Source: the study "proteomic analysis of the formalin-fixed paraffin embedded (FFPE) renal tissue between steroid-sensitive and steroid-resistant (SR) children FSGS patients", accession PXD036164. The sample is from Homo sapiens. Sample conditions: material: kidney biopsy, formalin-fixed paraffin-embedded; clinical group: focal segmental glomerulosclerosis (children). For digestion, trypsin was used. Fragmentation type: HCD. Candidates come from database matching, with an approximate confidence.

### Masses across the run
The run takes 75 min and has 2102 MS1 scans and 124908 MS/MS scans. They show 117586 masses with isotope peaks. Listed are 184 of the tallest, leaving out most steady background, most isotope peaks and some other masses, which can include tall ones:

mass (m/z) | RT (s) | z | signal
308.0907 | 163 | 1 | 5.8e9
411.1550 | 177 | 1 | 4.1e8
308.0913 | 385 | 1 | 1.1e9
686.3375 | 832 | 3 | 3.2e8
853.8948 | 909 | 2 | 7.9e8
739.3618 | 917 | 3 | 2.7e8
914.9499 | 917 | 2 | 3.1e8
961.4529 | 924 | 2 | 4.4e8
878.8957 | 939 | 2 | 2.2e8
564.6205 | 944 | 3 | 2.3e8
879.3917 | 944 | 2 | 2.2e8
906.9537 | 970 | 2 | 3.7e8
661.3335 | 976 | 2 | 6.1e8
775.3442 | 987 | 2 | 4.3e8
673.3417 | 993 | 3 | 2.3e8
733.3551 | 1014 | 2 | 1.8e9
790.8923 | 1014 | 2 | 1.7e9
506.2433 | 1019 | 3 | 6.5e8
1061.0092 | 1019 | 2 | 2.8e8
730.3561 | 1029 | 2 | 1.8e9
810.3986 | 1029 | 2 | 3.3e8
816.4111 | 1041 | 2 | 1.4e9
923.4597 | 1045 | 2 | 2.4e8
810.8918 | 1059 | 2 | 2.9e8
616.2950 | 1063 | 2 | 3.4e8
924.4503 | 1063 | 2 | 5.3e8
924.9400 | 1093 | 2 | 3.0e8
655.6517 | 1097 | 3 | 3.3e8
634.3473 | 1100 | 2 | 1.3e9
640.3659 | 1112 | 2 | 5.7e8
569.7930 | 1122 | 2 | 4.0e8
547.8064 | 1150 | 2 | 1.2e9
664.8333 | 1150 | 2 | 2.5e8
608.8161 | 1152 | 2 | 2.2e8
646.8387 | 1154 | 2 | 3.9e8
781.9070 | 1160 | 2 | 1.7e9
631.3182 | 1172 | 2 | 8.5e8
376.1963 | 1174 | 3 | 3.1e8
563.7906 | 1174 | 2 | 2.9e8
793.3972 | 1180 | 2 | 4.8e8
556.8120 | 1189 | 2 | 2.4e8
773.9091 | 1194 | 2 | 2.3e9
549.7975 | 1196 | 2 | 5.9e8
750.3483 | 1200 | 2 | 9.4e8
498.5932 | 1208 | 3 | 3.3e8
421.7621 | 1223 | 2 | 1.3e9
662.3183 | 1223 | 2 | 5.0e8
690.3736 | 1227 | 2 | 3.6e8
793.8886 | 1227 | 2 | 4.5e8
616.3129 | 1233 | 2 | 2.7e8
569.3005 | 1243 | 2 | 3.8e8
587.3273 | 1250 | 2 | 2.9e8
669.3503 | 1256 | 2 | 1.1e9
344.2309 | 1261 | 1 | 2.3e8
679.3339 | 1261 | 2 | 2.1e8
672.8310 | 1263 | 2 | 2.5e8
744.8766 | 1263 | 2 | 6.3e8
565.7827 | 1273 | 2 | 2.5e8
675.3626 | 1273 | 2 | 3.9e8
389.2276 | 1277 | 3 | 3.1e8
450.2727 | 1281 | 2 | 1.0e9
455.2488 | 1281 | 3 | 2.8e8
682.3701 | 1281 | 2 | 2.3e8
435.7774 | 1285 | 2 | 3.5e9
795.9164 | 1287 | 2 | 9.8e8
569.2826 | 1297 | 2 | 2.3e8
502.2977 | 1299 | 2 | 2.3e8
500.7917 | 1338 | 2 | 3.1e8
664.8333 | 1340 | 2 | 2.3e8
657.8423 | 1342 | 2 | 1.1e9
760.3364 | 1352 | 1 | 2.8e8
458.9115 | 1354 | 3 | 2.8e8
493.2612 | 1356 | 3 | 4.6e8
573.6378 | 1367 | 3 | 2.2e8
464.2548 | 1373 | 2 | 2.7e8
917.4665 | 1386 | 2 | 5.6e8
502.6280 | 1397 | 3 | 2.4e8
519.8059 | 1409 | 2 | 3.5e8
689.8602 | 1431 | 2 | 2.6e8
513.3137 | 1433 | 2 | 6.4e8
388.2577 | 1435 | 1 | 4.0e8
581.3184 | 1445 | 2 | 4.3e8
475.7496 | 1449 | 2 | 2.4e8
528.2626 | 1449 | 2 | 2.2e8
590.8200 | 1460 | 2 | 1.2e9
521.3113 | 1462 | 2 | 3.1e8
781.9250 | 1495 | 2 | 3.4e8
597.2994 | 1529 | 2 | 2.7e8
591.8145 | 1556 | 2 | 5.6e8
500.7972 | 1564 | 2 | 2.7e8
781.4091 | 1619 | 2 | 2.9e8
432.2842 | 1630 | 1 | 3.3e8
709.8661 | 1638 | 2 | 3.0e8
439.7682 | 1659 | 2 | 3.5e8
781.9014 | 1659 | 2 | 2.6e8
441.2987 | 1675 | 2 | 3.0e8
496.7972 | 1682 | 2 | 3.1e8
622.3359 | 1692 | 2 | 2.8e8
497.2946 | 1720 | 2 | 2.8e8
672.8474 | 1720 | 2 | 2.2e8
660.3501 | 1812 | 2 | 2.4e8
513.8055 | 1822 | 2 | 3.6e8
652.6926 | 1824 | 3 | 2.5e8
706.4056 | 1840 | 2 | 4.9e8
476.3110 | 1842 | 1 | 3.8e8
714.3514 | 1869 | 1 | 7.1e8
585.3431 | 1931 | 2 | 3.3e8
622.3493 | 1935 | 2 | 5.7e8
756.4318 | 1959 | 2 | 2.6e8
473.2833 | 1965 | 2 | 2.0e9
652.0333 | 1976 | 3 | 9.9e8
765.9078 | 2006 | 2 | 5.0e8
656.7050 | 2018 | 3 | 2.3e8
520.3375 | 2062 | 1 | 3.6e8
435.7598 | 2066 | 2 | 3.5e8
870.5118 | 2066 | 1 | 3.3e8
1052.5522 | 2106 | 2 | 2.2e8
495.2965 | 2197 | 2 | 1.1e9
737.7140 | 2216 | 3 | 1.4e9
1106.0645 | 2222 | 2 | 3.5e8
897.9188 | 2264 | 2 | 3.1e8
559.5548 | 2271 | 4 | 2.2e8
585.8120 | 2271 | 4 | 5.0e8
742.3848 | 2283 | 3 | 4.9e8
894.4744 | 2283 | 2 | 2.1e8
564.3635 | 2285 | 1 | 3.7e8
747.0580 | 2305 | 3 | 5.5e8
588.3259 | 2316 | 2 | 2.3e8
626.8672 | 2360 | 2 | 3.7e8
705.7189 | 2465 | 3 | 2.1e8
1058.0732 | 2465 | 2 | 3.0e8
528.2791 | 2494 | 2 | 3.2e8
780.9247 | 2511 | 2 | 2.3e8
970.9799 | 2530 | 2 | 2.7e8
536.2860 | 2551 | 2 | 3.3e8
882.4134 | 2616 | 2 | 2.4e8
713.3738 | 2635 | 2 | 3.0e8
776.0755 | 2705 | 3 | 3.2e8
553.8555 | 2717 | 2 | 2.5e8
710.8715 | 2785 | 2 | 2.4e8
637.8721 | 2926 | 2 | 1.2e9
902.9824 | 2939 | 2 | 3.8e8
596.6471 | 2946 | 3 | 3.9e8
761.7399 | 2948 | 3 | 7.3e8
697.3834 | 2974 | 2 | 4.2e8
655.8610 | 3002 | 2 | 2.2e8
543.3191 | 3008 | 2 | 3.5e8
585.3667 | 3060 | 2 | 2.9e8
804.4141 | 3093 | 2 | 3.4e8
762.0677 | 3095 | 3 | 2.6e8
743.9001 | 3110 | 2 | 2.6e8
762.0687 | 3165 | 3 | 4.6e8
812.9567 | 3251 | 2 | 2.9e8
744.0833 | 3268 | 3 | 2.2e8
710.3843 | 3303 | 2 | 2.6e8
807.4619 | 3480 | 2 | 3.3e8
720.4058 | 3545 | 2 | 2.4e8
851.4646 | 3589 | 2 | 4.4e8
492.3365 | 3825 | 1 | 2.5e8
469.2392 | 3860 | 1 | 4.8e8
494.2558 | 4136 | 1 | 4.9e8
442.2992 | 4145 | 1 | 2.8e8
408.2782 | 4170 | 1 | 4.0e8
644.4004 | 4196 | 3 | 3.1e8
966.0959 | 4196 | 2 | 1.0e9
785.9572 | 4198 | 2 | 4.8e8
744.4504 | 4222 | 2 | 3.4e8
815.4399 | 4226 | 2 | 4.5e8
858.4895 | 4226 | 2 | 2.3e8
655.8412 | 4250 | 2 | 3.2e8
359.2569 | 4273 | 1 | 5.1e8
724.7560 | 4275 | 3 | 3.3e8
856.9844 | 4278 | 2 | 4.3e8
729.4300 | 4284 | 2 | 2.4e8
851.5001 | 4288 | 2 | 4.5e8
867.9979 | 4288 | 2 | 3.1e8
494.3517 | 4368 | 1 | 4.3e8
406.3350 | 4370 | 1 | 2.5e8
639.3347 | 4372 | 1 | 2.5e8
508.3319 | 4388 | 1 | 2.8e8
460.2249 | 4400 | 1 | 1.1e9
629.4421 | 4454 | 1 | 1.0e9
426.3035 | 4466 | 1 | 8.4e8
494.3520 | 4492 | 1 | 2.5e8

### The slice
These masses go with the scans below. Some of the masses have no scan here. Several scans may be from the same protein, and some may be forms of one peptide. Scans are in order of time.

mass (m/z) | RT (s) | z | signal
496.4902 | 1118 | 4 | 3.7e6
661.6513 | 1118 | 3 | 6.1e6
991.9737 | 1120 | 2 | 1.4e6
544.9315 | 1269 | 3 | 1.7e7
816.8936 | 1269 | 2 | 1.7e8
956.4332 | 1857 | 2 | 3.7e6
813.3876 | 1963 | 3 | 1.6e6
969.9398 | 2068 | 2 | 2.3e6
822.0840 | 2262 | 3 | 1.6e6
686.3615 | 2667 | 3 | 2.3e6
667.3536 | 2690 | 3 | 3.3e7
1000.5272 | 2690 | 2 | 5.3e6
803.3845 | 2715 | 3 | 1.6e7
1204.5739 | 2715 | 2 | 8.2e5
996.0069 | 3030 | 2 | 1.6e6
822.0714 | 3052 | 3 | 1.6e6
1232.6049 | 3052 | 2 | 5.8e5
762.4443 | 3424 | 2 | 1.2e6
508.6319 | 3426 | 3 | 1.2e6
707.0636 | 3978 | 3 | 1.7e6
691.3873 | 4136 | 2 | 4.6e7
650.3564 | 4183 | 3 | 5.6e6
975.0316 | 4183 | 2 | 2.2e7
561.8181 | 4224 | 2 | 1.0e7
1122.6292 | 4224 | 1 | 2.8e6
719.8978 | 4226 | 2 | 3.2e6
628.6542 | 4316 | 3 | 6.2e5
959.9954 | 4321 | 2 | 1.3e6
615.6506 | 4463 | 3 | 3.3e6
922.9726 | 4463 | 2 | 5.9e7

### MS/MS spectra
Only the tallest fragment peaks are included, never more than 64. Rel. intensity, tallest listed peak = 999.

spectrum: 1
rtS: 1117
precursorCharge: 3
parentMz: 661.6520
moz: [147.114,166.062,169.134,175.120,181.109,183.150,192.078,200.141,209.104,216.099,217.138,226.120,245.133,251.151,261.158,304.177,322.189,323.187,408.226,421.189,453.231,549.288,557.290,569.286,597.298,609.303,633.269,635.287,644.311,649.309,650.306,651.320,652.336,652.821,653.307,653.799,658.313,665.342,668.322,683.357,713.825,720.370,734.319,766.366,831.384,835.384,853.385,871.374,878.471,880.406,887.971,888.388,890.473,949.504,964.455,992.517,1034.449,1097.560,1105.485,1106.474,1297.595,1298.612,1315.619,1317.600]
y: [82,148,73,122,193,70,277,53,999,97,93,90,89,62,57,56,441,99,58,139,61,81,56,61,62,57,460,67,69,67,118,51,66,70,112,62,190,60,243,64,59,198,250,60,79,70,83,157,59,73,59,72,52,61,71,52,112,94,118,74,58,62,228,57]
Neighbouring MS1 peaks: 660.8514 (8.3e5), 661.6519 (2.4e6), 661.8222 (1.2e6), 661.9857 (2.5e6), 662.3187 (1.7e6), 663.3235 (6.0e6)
Peak annotations: 209.104 b2; 633.269 y5; 322.189 b3; 734.319 y6; 668.322 b6; 1315.619 y11; 181.109 a2; 658.313 y11++; 871.374 y7; 421.189 y3; 650.306 b6-H2O; 1105.485 y9; 1034.449 y8; 216.099 internal SQ; 217.138 internal LM-CO; 226.120 internal QP; 245.133 internal LM; 853.385 b15-NH3++; 147.114 y1; 831.384 y14++; 649.309 y11-H2O++; 683.357 internal PLAYHT; 251.151 internal HL; 949.504 b9; 453.231 b4; 713.825 y12-NH3++; 878.471 b8; 1297.595 y11-H2O; 261.158 y2; 304.177 b3-H2O
Sequence: AHLMSQPLAYHTPDC[+57.0215]NK [0.99]

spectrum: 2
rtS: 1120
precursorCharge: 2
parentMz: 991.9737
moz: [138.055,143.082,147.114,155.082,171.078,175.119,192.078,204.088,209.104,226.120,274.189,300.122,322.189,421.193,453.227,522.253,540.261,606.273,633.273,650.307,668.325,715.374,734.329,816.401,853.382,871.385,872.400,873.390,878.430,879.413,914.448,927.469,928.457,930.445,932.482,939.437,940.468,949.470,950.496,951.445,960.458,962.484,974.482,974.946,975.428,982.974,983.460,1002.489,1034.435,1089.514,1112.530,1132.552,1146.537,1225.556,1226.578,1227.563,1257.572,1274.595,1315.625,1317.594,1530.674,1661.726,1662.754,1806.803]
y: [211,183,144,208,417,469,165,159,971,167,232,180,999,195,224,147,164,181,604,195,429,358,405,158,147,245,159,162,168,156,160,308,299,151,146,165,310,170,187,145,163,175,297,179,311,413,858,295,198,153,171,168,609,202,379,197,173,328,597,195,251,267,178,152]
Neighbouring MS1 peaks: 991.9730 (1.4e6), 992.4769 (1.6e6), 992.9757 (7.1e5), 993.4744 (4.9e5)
Same neutral mass as scan 1, at another charge and at about the same time. Shared peaks include scan 1's b4, b6, y1, y3, y5, y7, y8 and y11.
Peak annotations: 322.189 b3; 209.104 b2; 983.460 parent-NH3++; 633.273 y5; 1315.625 y11; 668.325 b6; 982.974 parent-H2O++; 1661.726 y14; 1530.674 y13; 871.385 y7; 453.227 b4; 1034.435 y8; 650.307 b6-H2O; 421.193 y3; 226.120 internal QP; 540.261 b5; 879.413 y15-NH3++; 522.253 b5-H2O; 853.382 b15-NH3++; 932.482 b9-NH3; 147.114 y1
Sequence: AHLMSQPLAYHTPDC[+57.0215]NK [0.99]

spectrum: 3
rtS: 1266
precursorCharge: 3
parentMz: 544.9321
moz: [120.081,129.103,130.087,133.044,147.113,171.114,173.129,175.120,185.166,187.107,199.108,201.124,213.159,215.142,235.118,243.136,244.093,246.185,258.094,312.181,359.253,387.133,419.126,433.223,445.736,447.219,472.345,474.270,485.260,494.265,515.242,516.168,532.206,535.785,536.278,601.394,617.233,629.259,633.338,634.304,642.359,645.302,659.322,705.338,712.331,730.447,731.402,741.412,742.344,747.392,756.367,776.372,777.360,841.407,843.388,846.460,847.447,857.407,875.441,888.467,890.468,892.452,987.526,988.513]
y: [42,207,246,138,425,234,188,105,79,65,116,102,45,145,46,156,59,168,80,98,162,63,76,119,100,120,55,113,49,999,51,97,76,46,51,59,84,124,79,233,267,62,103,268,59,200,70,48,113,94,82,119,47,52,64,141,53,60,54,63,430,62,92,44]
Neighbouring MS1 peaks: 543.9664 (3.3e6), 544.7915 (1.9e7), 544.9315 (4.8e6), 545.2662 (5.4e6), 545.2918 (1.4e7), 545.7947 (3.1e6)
Peak annotations: 705.338 y6; 634.304 y5; 173.129 a2; 133.044 Imm-C(cam); 776.372 y7; 474.270 y4; 175.120 y1; 201.124 b2; 857.407 b8; 515.242 b5
Sequence: ISGQEVNEAAC[+57.0215]DIAR [0.99]

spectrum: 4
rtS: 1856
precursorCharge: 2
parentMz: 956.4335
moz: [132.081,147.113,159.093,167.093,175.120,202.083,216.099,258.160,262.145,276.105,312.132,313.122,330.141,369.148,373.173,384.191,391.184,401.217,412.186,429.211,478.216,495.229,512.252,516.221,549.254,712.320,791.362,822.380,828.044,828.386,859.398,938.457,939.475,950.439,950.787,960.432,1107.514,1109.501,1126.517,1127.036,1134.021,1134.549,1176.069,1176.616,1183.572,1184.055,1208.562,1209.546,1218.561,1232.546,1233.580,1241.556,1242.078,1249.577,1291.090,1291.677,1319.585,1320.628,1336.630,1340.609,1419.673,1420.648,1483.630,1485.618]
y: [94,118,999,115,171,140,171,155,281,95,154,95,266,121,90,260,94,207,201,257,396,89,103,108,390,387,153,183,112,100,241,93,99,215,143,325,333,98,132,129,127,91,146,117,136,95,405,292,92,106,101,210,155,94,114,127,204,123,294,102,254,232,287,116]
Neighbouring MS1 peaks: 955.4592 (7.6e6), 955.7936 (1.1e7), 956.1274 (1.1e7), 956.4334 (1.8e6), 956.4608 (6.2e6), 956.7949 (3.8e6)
Peak annotations: 1208.562 y10; 478.216 y4; 549.254 y5; 712.320 y6; 1107.514 y9; 960.432 y8; 1336.630 y11; 1483.630 y12; 330.141 b4; 429.211 b5; 859.398 y7; 401.217 a5; 1319.585 y11-NH3; 412.186 b5-NH3; 216.099 b3; 312.132 b4-H2O; 147.113 y1; 512.252 b6-CH4SO; 391.184 y3; 373.173 y3-H2O
Sequence: AGSNVM[+15.9949]QTFTFYASEDK [0.99]

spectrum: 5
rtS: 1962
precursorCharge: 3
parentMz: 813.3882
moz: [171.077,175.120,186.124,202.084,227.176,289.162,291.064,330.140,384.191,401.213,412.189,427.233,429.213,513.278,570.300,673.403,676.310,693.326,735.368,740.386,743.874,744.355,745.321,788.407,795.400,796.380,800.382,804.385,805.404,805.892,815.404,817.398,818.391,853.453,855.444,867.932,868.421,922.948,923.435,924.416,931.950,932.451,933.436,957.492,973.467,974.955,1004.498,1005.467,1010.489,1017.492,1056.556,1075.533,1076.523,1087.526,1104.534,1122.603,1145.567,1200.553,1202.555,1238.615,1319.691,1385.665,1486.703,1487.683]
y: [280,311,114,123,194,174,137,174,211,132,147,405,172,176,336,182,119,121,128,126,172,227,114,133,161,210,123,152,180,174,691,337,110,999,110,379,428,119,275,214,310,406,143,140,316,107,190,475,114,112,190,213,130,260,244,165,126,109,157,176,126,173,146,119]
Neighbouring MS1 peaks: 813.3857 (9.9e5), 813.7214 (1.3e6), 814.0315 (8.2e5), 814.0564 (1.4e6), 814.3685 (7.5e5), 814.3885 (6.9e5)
Against scan 4, the neutral mass is about 526.29 Da heavier. Shared peaks include scan 4's b4 and b5. Moved by the same mass: that scan's y1 to 673.403 (y5 here), y4 to 1004.498 (y8 here), y5 to 1075.533 (y9 here), y6 to 1238.615 (y10 here), y7 to 1385.665 (y11 here).
Peak annotations: 1005.467 y16++; 932.451 y15++ isotope; 867.932 y14++; 817.398 y13++; 973.467 y16-CH4SO++; 175.120 y1; 931.950 y15++; 923.435 y15-NH3++; 1075.533 y9; 1004.498 y8; 673.403 y5; 1238.615 y10; 513.278 y4-H2O; 289.162 y2; 330.140 b4; 1385.665 y11; 429.213 b5; 743.874 y12++; 412.189 b5-NH3; 1486.703 y12; 401.213 a5; 693.326 y11++; 922.948 y15-H2O++; 1200.553 b11
Sequence: AGSNVM[+15.9949]QTFTFYASEDK[+14.0157]LENR [0.65] / AGSNVM[+15.9949]QTFTFYASEDKLE[+14.0157]NR [0.20]
These differ only in where the modification sits.

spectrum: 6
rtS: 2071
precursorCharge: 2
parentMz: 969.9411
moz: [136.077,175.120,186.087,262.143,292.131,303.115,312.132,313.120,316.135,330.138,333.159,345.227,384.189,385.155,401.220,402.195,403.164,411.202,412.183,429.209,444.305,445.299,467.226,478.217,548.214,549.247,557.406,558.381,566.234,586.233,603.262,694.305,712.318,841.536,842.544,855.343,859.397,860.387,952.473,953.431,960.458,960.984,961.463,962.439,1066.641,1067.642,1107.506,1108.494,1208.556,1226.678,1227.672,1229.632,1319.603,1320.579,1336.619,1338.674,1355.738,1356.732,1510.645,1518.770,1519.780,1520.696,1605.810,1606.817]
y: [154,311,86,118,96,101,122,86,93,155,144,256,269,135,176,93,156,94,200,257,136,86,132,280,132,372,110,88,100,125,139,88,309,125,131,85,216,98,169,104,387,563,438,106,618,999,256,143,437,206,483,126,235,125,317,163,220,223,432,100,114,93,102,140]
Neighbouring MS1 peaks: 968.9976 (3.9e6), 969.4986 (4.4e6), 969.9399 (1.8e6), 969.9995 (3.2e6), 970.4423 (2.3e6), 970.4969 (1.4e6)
Peak annotations: no assignments
Sequence: none found

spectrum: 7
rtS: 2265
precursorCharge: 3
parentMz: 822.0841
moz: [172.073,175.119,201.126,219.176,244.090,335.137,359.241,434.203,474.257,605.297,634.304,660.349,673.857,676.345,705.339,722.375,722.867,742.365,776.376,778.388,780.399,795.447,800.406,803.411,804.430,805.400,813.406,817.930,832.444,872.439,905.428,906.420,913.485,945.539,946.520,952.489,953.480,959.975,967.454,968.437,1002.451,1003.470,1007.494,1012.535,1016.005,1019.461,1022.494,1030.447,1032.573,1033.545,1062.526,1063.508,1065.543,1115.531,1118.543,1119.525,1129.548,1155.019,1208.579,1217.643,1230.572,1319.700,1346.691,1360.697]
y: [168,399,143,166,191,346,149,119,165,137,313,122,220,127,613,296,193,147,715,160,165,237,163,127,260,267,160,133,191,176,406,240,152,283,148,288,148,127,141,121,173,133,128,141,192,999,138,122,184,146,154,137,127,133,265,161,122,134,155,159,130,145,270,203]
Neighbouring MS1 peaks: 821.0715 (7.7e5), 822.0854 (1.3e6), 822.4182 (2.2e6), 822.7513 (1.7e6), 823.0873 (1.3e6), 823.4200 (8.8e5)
Relative to scan 3, the neutral mass is about 831.46 Da heavier. The peaks in common include that scan's y1, y5, y6 and y7. Moved by the same mass: scan 3's b2 to 1032.573 (b9 here), b5 to 1346.691 (b12 here).
Peak annotations: 1019.461 y9; 776.376 y7; 705.339 y6; 905.428 y8; 175.119 y1; 335.137 b3; 634.304 y5; 945.539 b8; 1346.691 b12; 1118.543 y10; 673.857 b12++; 1016.005 y18++; 832.444 b7; 1032.573 b9; 172.073 b2; 780.399 b14++; 1217.643 b11; 359.241 y3; 201.126 internal IS; 1007.494 y18-NH3++; 1065.543 y19++; 434.203 b4
Sequence: GNYVLE[+14.0157]K[+14.0157]ISGQEVNEAAC[+57.0215]DIAR [0.85]

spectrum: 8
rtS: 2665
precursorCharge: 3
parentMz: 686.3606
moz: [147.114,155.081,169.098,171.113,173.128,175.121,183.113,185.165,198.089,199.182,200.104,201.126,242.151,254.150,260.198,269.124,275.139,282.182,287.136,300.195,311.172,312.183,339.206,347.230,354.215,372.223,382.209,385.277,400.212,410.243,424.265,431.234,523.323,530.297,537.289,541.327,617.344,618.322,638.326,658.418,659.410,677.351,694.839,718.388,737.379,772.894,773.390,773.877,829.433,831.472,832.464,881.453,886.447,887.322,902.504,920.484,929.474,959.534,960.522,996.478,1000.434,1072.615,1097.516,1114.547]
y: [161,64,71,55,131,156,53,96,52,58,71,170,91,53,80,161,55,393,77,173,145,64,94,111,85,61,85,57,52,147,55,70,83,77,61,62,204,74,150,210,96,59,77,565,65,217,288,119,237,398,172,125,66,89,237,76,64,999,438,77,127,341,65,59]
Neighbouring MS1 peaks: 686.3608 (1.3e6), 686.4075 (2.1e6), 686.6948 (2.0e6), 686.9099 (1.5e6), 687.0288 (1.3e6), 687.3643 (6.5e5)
Peak annotations: 902.504 y8-H2O; 829.433 y14++; 658.418 y6; 269.124 b4-H2O; 147.114 y1; 347.230 y3; 382.209 b5-H2O; 260.198 y2; 287.136 b4; 694.839 y11++; 920.484 y16-H2O++; 200.104 b3
Sequence: AGASIIGVNC[+57.0215]H[+57.0215]FDPTISLK [0.65]

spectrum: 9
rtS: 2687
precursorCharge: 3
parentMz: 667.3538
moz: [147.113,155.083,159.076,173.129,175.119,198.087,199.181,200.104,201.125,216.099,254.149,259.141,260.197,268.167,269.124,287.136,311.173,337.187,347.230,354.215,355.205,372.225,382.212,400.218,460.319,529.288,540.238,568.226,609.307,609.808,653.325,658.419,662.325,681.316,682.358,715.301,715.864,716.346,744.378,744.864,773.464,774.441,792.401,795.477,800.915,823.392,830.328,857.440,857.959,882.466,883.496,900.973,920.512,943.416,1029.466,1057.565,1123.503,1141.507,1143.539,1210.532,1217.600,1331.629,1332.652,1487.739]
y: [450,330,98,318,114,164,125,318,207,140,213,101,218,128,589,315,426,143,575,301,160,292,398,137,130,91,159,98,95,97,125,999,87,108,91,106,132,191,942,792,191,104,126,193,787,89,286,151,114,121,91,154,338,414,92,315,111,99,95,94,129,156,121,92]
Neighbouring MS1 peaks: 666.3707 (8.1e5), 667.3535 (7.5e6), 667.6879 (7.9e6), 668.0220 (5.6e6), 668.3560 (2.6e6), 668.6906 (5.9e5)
Peak annotations: 658.419 y6; 744.378 y13++; 800.915 y14++; 269.124 b4-H2O; 347.230 y3; 147.113 y1; 382.212 b5-H2O; 920.512 y8; 200.104 b3; 173.129 internal SI-CO; 1057.565 y9; 287.136 b4; 372.225 a5; 260.197 y2; 201.125 internal SI; 198.087 internal GAS-H2O; 1331.629 y11; 900.973 y16++; 216.099 internal GAS; 400.218 b5; 715.864 y12++; 460.319 y4; 1217.600 y10; 792.401 y14-NH3++; 259.141 a4; 159.076 internal AS; 609.808 y10++ isotope; 609.307 y10++; 1487.739 y13; 529.288 y9++
Sequence: AGASIIGVNC[+57.0215]HFDPTISLK [0.99]

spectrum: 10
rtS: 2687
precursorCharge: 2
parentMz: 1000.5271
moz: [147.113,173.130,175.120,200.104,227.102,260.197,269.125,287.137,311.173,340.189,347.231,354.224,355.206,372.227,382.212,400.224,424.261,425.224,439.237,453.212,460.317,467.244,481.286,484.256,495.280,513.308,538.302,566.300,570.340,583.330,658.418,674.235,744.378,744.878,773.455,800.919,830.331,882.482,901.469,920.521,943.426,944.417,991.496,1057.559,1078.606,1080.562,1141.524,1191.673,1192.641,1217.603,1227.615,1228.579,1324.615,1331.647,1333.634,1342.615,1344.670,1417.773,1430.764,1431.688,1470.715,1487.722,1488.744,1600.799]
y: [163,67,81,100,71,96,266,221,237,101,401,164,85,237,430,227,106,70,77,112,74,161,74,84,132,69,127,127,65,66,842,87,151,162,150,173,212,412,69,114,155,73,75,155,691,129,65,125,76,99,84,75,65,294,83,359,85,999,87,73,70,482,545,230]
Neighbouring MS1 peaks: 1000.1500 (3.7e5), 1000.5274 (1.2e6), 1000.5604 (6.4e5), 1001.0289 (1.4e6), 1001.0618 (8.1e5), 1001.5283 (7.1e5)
Same neutral mass as scan 9, in a different charge state and at about the same time. Recurring here: scan 9's y6, y8, y9, y10, y11, y13, y13++ and y14++.
Peak annotations: 658.418 y6; 1487.722 y13; 382.212 b5-H2O; 347.231 y3; 1342.615 b13; 1331.647 y11; 269.125 b4-H2O; 372.227 a5; 1600.799 y14; 400.224 b5; 287.137 b4; 800.919 y14++; 147.113 y1; 744.878 y13++ isotope; 1057.559 y9; 744.378 y13++; 773.455 y7; 920.521 y8; 200.104 b3; 1217.603 y10; 260.197 y2; 1227.615 b12; 991.496 parent-H2O++; 460.317 y4; 1470.715 y13-NH3; 513.308 b6; 1324.615 b13-H2O
Sequence: AGASIIGVNC[+57.0215]HFDPTISLK [0.99]
Probably mixed in: GIVNGAAPELPVPTGGPAVGAR, 2+, precursor 1000.56. Ions: 175.120 y1; 570.340 y6; 882.482 y10; 1078.606 y12; 1430.764 b16

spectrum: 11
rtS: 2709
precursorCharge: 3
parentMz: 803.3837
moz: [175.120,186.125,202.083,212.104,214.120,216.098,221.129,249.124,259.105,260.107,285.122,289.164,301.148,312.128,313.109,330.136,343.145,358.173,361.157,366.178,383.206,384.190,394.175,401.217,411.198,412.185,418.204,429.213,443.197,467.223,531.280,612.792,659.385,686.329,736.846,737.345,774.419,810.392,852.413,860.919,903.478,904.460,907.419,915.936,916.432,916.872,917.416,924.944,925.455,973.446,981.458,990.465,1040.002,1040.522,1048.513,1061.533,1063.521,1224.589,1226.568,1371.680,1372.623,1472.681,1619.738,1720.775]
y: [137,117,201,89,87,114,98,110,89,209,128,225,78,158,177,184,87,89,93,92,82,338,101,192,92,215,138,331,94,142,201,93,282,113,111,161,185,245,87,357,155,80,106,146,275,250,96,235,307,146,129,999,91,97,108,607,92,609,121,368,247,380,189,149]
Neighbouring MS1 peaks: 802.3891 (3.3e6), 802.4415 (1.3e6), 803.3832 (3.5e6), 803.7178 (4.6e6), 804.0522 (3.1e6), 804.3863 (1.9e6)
Compared with scan 4, the neutral mass is about 496.28 Da heavier. Recurring here: scan 4's b3, b4 and b5.
Peak annotations: 990.465 y8; 1224.589 y10; 1061.533 y9; 1472.681 y12; 1371.680 y11; 860.919 y14++; 429.213 b5; 659.385 y5; 916.432 y15-NH3++; 810.392 y13++; 924.944 y15++; 289.164 y2; 412.185 b5-NH3; 260.107 internal MQ; 202.083 internal SN; 531.280 y4; 401.217 a5; 1619.738 y13; 774.419 y6; 330.136 b4; 313.109 b4-NH3; 737.345 y12++ isotope; 312.128 b4-H2O; 973.446 y8-NH3; 915.936 y15-H2O++; 418.204 y3; 175.120 y1; 981.458 y16-H2O++; 186.125 internal NV-CO; 216.098 b3; 686.329 y11++; 736.846 y12++; 249.124 internal TF; 221.129 internal TF-CO; 361.157 internal MQT; 612.792 y10++; 411.198 b5-H2O; 1040.002 y17++; 259.105 internal GSN; 358.173 internal GSNV; 343.145 internal MQT-H2O; 214.120 internal NV; 852.413 y14-NH3++
Sequence: AGSNVMQTFTFYASEDKLENR [0.99]

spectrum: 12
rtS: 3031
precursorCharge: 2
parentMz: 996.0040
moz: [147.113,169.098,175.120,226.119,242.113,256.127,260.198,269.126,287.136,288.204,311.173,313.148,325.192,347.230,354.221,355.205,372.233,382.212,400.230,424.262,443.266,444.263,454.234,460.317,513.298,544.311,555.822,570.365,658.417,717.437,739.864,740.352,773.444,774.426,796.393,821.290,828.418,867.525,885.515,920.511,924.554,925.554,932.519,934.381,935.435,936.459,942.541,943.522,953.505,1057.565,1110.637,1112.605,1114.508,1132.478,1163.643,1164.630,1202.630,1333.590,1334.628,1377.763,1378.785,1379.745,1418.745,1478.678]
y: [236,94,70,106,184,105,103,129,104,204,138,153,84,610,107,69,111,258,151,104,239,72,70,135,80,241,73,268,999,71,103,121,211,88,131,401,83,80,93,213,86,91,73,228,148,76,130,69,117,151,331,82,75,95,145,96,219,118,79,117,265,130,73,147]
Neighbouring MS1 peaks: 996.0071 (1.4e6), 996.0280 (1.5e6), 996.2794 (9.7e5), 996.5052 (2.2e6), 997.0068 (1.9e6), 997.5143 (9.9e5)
Relative to scan 9, the neutral mass is about 9.05 Da lighter. Shared peaks include that scan's b4, y1, y2, y3, y4, y6, y8 and y9. Moved by the same mass, divided by the ion's charge: that scan's y14++ to 796.393.
Peak annotations: 658.417 y6; 347.230 y3; 382.212 b5-H2O; 147.113 y1; 920.511 y8; 773.444 y7; 1057.565 y9; 460.317 y4; 796.393 y14++; 269.126 b4-H2O; 1333.590 b13; 287.136 b4; 260.198 y2; 513.298 b6
Sequence: AGASIIGVNC[+47.9847]HFDPTISLK [0.85]

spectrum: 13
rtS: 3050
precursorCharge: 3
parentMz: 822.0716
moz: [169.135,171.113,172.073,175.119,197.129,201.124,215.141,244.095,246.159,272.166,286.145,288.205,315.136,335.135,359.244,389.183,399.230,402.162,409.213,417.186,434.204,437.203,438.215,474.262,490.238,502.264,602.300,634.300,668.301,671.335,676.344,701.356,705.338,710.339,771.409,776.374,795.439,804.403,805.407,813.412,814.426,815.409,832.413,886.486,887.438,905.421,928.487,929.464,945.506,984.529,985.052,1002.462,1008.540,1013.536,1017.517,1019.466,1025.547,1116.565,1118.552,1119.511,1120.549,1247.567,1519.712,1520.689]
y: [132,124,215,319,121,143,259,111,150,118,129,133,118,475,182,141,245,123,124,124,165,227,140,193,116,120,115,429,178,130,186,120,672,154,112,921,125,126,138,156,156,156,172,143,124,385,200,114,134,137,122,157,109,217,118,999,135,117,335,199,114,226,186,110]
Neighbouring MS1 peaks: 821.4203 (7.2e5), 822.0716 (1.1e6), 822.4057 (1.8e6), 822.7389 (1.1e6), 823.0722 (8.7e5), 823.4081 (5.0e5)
The same precursor as scan 7, but 13 min later. A modification may sit on another residue here, which would move the fragments between the two sites. Shared peaks include scan 7's b4, y1, y3, y5, y6, y7, y8 and y9.
Peak annotations: 1019.466 y9; 776.374 y7; 705.338 y6; 335.135 b3; 634.300 y5; 905.421 y8; 175.119 y1; 1247.567 y11; 172.073 b2; 928.487 b8-NH3; 474.262 y4; 359.244 y3; 832.413 b7; 434.204 b4; 815.409 b7-NH3; 246.159 y2; 201.124 internal IS; 945.506 b8; 402.162 internal SGQE; 244.095 internal NE
Sequence: GNYVLEK[+27.9949]ISGQEVNEAAC[+57.0215]DIAR [0.90]

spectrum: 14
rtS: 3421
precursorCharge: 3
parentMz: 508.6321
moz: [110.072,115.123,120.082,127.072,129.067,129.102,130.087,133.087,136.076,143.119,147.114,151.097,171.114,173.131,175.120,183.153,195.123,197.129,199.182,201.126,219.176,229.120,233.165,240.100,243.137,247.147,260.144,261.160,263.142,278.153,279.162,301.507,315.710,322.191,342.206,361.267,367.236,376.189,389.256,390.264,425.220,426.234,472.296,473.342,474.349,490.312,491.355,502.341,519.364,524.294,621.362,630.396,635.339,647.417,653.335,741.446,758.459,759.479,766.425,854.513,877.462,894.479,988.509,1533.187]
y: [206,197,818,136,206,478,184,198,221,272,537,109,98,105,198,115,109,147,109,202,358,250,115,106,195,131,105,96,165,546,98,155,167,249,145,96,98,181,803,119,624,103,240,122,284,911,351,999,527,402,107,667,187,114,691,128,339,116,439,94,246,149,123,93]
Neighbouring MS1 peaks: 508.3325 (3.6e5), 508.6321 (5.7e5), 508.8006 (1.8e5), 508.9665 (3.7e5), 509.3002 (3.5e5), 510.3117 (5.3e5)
Peak annotations: 502.341 b4; 120.082 Imm-F; 389.256 b3; 653.335 y5; 630.396 b5; 425.220 y3; 278.153 y2; 147.114 y1; 129.102 y1-H2O; 766.425 y6; 524.294 y4; 758.459 b6; 474.349 a4; 229.120 internal EV; 877.462 y7-NH3; 201.126 internal EV-CO; 115.123 a1; 243.137 internal LE; 130.087 y1-NH3; 376.189 internal EVF; 894.479 y7; 342.206 internal LEV; 247.147 internal VF; 233.165 internal FL-CO; 260.144 y2-H2O; 261.160 internal FL; 361.267 a3; 854.513 b7-NH3
Sequence: K[+14.0157]VFLQQLEVFMK [0.90]

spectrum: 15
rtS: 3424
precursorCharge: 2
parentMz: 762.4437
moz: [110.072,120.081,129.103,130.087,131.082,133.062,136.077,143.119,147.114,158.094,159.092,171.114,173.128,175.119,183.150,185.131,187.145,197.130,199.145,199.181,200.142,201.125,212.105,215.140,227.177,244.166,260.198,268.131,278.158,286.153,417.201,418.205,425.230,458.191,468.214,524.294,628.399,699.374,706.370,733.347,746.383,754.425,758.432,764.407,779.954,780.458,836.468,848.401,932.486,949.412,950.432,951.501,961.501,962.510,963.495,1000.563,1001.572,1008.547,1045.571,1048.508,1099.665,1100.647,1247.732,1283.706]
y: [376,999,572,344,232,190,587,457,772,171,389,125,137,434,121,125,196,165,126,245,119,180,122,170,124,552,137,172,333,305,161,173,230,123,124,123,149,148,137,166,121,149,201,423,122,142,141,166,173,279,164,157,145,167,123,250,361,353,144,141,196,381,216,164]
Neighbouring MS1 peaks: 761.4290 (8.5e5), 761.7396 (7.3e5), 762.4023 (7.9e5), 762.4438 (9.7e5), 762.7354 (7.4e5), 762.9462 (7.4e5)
Peak annotations: 120.081 Imm-F; 147.114 y1; 129.103 y1-H2O; 130.087 y1-NH3; 278.158 y2; 1000.563 b8; 425.230 y3; 1099.665 b9; 524.294 y4
Sequence: K[+14.0157]VFLQQLEVFMK [0.35]

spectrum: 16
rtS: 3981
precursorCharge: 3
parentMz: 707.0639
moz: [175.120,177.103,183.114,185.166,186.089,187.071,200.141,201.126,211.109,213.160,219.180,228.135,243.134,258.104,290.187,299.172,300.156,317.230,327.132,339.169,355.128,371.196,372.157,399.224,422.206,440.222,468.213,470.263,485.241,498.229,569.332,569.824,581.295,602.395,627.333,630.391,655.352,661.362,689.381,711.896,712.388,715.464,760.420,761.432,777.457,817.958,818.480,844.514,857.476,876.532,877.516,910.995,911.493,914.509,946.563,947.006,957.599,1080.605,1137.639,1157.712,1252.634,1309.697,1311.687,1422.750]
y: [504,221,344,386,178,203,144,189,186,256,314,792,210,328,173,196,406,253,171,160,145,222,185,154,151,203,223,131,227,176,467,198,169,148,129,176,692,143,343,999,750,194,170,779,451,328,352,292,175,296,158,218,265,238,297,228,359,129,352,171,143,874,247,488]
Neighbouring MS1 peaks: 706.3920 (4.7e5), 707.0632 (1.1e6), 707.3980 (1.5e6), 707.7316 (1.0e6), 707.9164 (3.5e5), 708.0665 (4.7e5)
Peak annotations: 711.896 y13++; 1309.697 y12; 228.135 b2; 761.432 y14++; 655.352 y12++; 175.120 y1; 1422.750 y13; 569.332 y10++; 777.457 y6; 300.156 internal GEI; 185.166 internal IV-CO; 1137.639 y10; 817.958 y15++; 876.532 y7; 911.493 y17++ isotope; 213.160 internal IV; 317.230 y2; 485.241 b5; 468.213 b5-NH3; 371.196 internal AGEI; 910.995 y17++; 243.134 internal EI; 187.071 internal GE; 299.172 b3; 211.109 b2-NH3; 186.089 internal NA; 630.391 y5; 760.420 y6-NH3; 581.295 b6-NH3; 339.169 b4-NH3; 399.224 internal GEIV; 200.141 a2; 1080.605 y9
Sequence: LNAGEIVIGDGGFVFALEK[+14.0157]R [0.90]

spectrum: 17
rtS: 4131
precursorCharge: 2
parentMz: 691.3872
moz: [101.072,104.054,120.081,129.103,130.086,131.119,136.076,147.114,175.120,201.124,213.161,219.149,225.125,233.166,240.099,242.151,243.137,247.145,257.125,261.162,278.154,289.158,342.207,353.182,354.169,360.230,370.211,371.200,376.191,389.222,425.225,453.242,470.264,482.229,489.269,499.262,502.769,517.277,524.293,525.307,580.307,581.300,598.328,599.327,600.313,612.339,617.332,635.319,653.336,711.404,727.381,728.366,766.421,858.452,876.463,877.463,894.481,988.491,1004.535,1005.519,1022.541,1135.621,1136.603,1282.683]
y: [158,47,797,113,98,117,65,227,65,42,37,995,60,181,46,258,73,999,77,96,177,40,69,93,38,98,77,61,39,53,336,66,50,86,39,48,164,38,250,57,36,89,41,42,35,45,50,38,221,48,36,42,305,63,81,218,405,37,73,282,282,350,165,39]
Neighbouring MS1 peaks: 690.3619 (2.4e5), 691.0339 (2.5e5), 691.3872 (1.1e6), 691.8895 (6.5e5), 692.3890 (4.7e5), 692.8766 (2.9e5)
Against scan 14, the neutral mass is about 142.11 Da lighter. Shared peaks include that scan's y1, y2, y3, y4, y5, y6 and y7. Moved by the same mass: scan 14's b3 to 247.145 (b2 here), b4 to 360.230 (b3 here).
Peak annotations: 247.145 b2; 219.149 a2; 120.081 Imm-F; 894.481 y7; 1135.621 y9; 425.225 y3; 766.421 y6; 1005.519 y8-NH3; 1022.541 y8; 242.151 internal LQ; 524.293 y4; 147.114 y1; 653.336 y5; 233.166 internal FL-CO; 278.154 y2; 502.769 y8-H2O++; 101.072 Imm-Q; 129.103 y1-H2O; 130.086 y1-NH3; 360.230 b3; 261.162 internal FL; 876.463 y7-H2O; 370.211 internal LQQ; 257.125 internal QQ; 1004.535 y8-H2O; 243.137 internal LE; 342.207 internal LEV; 225.125 internal LE-H2O; 389.222 internal FLQ; 470.264 internal QLEV; 104.054 Imm-M; 599.327 b5-NH3; 376.191 internal EVF; 1282.683 y10; 517.277 internal FLQQ; 635.319 y5-H2O
Sequence: VFLQQLEVFMK [0.99]

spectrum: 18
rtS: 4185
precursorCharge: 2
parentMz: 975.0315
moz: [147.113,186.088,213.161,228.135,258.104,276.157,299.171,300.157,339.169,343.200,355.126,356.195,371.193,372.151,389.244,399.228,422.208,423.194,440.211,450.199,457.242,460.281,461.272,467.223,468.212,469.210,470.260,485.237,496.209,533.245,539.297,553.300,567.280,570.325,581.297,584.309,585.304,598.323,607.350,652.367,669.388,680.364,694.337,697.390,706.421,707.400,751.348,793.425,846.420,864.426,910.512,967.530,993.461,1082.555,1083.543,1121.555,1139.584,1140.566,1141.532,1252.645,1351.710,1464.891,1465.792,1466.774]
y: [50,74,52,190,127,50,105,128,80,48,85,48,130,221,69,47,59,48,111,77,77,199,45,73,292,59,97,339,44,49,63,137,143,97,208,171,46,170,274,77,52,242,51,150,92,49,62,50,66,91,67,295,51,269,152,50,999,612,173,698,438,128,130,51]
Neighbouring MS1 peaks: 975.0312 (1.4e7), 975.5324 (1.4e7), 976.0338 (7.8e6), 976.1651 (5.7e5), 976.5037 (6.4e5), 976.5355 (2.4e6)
Relative to scan 16, the neutral mass is about 170.12 Da lighter. Recurring here: scan 16's b2, b3 and b5. Shifted by that mass: scan 16's y2 to 147.113 (y1 here), y5 to 460.281 (y4 here), y6 to 607.350 (y5 here), y7 to 706.421 (y6 here), y10 to 967.530 (y9 here).
Peak annotations: 1139.584 y11; 1252.645 y12; 1351.710 y13; 485.237 b5; 967.530 y9; 468.212 b5-NH3; 607.350 y5; 1082.555 y10; 680.364 b7-NH3; 372.151 internal NAGE; 581.297 b6-NH3; 460.281 y4; 228.135 b2; 598.323 b6; 697.390 b7; 371.193 internal AGEI; 300.157 internal GEI; 299.171 b3; 570.325 a6; 706.421 y6; 339.169 b4-NH3; 457.242 a5; 186.088 internal NA; 467.223 b5-H2O; 389.244 y3; 910.512 y8; 213.161 internal IV; 1121.555 y11-H2O; 276.157 y2; 147.113 y1; 356.195 b4; 399.228 internal GEIV
Sequence: LNAGEIVIGDGGFVFALEK [0.98]

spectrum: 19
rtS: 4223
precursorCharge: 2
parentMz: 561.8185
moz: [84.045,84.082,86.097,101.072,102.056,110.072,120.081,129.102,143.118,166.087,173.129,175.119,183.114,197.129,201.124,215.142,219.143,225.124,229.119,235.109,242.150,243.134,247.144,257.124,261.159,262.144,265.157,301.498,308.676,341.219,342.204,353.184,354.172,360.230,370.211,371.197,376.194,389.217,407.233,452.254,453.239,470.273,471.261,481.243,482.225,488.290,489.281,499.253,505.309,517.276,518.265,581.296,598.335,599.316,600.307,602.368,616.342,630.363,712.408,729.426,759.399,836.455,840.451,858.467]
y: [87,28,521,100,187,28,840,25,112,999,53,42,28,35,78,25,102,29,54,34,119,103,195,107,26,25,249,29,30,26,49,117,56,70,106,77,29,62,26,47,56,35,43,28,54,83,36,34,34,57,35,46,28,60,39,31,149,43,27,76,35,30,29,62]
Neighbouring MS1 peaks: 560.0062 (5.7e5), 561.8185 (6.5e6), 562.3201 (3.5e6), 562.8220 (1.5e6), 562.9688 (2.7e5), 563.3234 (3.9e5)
Relative to scan 17, the neutral mass is about 259.14 Da lighter. Shared peaks include scan 17's b2 and b3. Shifted by that mass: that scan's y3 to 166.087 (y1 here), y4 to 265.157 (y2 here).
Peak annotations: 166.087 y1; 120.081 Imm-F; 86.097 Imm-L/I; 265.157 y2; 247.144 b2; 102.056 Imm-E; 616.342 b5; 242.150 internal LQ; 257.124 internal QQ; 370.211 internal LQQ; 243.134 internal LE; 101.072 Imm-Q; 84.045 Imm-E-H2O; 488.290 b4; 201.124 internal EV-CO; 729.426 b6; 360.230 b3; 389.217 internal FLQ; 858.467 b7; 599.316 b5-NH3; 517.276 internal FLQQ; 229.119 internal EV; 342.204 internal LEV; 471.261 b4-NH3; 470.273 b4-H2O; 499.253 internal QQLE; 225.124 internal LE-H2O; 840.451 b7-H2O; 598.335 b5-H2O; 712.408 b6-NH3; 261.159 internal FL; 215.142 internal LE-CO
Sequence: VFLQQLEVF [0.99]

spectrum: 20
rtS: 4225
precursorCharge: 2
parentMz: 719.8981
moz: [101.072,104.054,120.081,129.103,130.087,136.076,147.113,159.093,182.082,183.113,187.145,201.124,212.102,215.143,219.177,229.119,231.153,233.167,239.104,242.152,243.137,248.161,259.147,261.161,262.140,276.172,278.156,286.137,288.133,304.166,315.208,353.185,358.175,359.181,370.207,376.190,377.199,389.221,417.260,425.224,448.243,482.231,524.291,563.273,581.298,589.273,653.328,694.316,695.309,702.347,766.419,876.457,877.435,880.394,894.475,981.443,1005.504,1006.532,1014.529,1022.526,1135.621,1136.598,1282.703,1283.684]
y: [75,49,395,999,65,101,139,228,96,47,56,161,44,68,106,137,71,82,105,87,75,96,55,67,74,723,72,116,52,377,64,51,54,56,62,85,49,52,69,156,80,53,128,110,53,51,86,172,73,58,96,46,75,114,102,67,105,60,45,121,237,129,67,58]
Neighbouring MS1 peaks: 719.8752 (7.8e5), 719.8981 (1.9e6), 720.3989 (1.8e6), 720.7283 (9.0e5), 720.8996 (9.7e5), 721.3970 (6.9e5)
Compared with scan 17, the neutral mass is about 57.02 Da heavier. Shared peaks include that scan's y3, y4, y5, y6, y7, y8, y9 and y10. Shifted by that mass: that scan's b2 to 304.166.
Peak annotations: 129.103 a1; 276.172 a2; 120.081 Imm-F; 304.166 b2; 1135.621 y9; 201.124 internal EV-CO; 425.224 y3; 147.113 y1; 229.119 internal EV; 524.291 y4; 1022.526 y8; 1005.504 y8-NH3; 894.475 y7; 766.419 y6; 242.152 internal LQ; 653.328 y5; 376.190 internal EVF; 233.167 internal FL-CO; 101.072 Imm-Q; 877.435 y7-NH3; 278.156 y2; 261.161 internal FL; 1282.703 y10; 130.087 y1-NH3; 370.207 internal LQQ; 358.175 internal EVF-H2O; 389.221 internal FLQ; 104.054 Imm-M; 876.457 y7-H2O
Sequence: [+57.0215]-VFLQQLEVFMK [0.80]

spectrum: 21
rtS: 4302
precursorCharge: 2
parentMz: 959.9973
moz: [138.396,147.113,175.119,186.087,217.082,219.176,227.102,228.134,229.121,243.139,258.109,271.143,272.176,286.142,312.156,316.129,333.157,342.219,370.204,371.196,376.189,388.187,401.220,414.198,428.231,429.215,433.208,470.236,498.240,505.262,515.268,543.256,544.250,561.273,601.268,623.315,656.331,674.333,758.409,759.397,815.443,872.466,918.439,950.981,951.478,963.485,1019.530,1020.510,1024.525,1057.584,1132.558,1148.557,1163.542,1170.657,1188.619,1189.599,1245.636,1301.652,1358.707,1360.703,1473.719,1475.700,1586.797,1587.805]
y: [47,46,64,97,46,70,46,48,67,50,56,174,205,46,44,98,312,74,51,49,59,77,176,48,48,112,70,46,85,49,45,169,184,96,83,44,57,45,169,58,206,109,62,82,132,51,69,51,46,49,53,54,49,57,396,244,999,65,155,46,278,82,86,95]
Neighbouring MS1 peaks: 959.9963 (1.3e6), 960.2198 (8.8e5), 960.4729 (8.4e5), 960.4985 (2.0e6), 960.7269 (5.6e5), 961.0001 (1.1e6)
Peak annotations: 1245.636 y10; 333.157 b3; 1473.719 y12; 815.443 y7; 272.176 y2; 544.250 b5-NH3; 401.220 y3; 543.256 b5-H2O; 1358.707 y11; 951.478 parent-NH3++; 429.215 b4-NH3; 316.129 b3-NH3; 186.087 b2; 561.273 b5; 1587.805 y13 isotope; 1586.797 y13; 950.981 parent-H2O++; 433.208 internal GFID; 175.119 y1; 376.189 internal FID; 656.331 b6-H2O; 1148.557 y9; 428.231 b4-H2O; 227.102 internal EP; 623.315 y10++
Sequence: QGFIDLPE[+57.0215]FPFGLEPR [0.30] / QGFIDLPEFPFGLE[+57.0215]PR [0.15]
These differ only in where the modification sits.

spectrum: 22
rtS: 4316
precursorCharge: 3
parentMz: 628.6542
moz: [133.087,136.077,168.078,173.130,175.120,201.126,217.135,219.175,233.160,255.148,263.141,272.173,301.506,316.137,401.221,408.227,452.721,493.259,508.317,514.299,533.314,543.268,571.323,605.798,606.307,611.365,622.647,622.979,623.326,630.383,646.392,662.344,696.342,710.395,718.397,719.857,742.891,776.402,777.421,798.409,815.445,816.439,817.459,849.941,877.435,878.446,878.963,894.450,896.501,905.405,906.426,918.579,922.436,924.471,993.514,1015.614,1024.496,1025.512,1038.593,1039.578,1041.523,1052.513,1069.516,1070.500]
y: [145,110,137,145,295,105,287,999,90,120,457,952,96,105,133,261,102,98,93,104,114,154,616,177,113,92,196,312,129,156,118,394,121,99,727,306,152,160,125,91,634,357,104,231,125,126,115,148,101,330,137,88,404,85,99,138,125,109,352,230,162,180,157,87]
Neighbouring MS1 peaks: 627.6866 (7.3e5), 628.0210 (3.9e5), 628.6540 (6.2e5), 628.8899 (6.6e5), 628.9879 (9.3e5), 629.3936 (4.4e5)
Peak annotations: 272.173 y2; 718.397 y6; 815.445 y7; 571.323 y5; 922.436 b8; 662.344 y11++; 905.405 b8-NH3; 622.979 parent-NH3+++; 719.857 y12++; 175.120 y1; 408.227 y7++; 849.941 y14++; 622.647 parent-H2O+++; 605.798 y10++; 776.402 y13++; 1069.516 b9; 543.268 b5-H2O; 168.078 b2-H2O; 401.221 y3; 878.446 y15++; 255.148 y2-NH3; 316.137 b3-NH3; 514.299 y4; 798.409 y7-NH3
Sequence: QGFIDLPEFPFGLEPR + a sodium ion in place of a proton (+21.982 Da) (site open) [0.90]

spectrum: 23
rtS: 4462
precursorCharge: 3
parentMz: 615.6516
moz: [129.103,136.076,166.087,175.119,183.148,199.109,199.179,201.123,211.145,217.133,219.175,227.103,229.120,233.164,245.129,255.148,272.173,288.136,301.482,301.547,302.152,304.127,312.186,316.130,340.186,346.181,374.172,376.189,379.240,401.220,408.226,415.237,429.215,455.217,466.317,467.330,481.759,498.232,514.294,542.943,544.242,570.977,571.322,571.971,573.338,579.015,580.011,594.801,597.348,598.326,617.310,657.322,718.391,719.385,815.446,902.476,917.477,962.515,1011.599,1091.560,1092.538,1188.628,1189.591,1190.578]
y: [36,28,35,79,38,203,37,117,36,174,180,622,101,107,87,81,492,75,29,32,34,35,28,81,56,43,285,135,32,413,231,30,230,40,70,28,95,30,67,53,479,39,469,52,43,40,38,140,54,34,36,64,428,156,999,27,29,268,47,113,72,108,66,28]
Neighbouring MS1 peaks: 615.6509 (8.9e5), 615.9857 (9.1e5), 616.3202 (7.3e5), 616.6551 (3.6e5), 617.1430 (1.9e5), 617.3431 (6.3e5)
Relative to scan 22, this peptide measures about 39.01 Da lighter. Shared peaks include that scan's y1, y2, y3, y4, y5, y6, y7 and y7++.
Peak annotations: 815.446 y7; 227.103 internal PE; 272.173 y2; 544.242 b5; 571.322 y5; 718.391 y6; 401.220 y3; 374.172 internal PEF; 962.515 y8; 408.226 y7++; 429.215 b4; 199.109 internal PE-CO; 217.133 internal FP-CO; 594.801 y10++; 376.189 internal FID; 201.123 internal ID-CO; 1091.560 y9; 229.120 internal ID; 481.759 y8++; 245.129 internal FP; 255.148 y2-NH3; 316.130 b3; 175.119 y1; 288.136 a3; 514.294 y4; 657.322 b6; 340.186 internal LPE; 455.217 internal DLPE; 183.148 internal LP-CO; 211.145 internal LP; 302.152 internal PFG; 415.237 internal PFGL
Sequence: [-17.0265]-QGFIDLPEFPFGLEPR [0.99]

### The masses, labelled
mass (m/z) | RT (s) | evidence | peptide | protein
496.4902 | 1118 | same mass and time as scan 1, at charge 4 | AHLMSQPLAYHTPDC[+57.0215]NK | BHMT
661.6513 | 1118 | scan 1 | AHLMSQPLAYHTPDC[+57.0215]NK | BHMT
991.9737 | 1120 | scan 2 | AHLMSQPLAYHTPDC[+57.0215]NK | BHMT
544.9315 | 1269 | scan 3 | ISGQEVNEAAC[+57.0215]DIAR | BHMT
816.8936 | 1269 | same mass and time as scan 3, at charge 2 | ISGQEVNEAAC[+57.0215]DIAR | BHMT
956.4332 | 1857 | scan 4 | AGSNVM[+15.9949]QTFTFYASEDK | BHMT
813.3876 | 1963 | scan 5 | AGSNVM[+15.9949]QTFTFYASEDK[+14.0157]LENR (site uncertain) | BHMT
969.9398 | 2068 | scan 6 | not assigned | -
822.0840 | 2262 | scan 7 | GNYVLE[+14.0157]K[+14.0157]ISGQEVNEAAC[+57.0215]DIAR | BHMT
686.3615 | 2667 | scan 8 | AGASIIGVNC[+57.0215]H[+57.0215]FDPTISLK (uncertain) | BHMT, if the peptide is right
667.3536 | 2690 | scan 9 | AGASIIGVNC[+57.0215]HFDPTISLK | BHMT
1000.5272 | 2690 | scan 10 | AGASIIGVNC[+57.0215]HFDPTISLK | BHMT
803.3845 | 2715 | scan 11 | AGSNVMQTFTFYASEDKLENR | BHMT
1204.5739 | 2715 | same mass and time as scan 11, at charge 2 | AGSNVMQTFTFYASEDKLENR | BHMT
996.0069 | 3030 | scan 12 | AGASIIGVNC[+47.9847]HFDPTISLK | BHMT
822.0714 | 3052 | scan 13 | GNYVLEK[+27.9949]ISGQEVNEAAC[+57.0215]DIAR | BHMT
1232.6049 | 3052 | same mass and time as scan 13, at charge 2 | GNYVLEK[+27.9949]ISGQEVNEAAC[+57.0215]DIAR | BHMT
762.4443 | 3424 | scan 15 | K[+14.0157]VFLQQLEVFMK (only a guess) | BHMT, if the peptide is right
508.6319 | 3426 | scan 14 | K[+14.0157]VFLQQLEVFMK | BHMT
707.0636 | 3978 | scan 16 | LNAGEIVIGDGGFVFALEK[+14.0157]R | BHMT
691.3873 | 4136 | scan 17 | VFLQQLEVFMK | BHMT
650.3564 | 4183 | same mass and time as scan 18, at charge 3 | LNAGEIVIGDGGFVFALEK | BHMT
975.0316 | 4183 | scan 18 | LNAGEIVIGDGGFVFALEK | BHMT
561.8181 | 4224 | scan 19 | VFLQQLEVF | BHMT
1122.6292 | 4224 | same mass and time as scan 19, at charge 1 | VFLQQLEVF | BHMT
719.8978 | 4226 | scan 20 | [+57.0215]-VFLQQLEVFMK (uncertain) | BHMT, if the peptide is right
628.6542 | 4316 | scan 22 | QGFIDLPEFPFGLEPR with a sodium ion in place of a proton (+21.982 Da) (unlocalised) | BHMT
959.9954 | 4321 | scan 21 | QGFIDLPE[+57.0215]FPFGLEPR (only a guess) | BHMT, if the peptide is right
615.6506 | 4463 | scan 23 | [-17.0265]-QGFIDLPEFPFGLEPR | BHMT
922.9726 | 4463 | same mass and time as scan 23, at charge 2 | [-17.0265]-QGFIDLPEFPFGLEPR | BHMT

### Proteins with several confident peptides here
- Scans 1, 2, 3, 4, 5, 7, 9, 10, 11, 12, 13, 14, 16, 17, 18, 19, 22 and 23: 12 peptides of Betaine--homocysteine S-methyltransferase 1 (BHMT, Q93088). These scans cover residues 17-36, 66-108, 139-150, 208-226 and 242-274 of its 406 residues. Scans 8, 15, 20 and 21 may belong here too.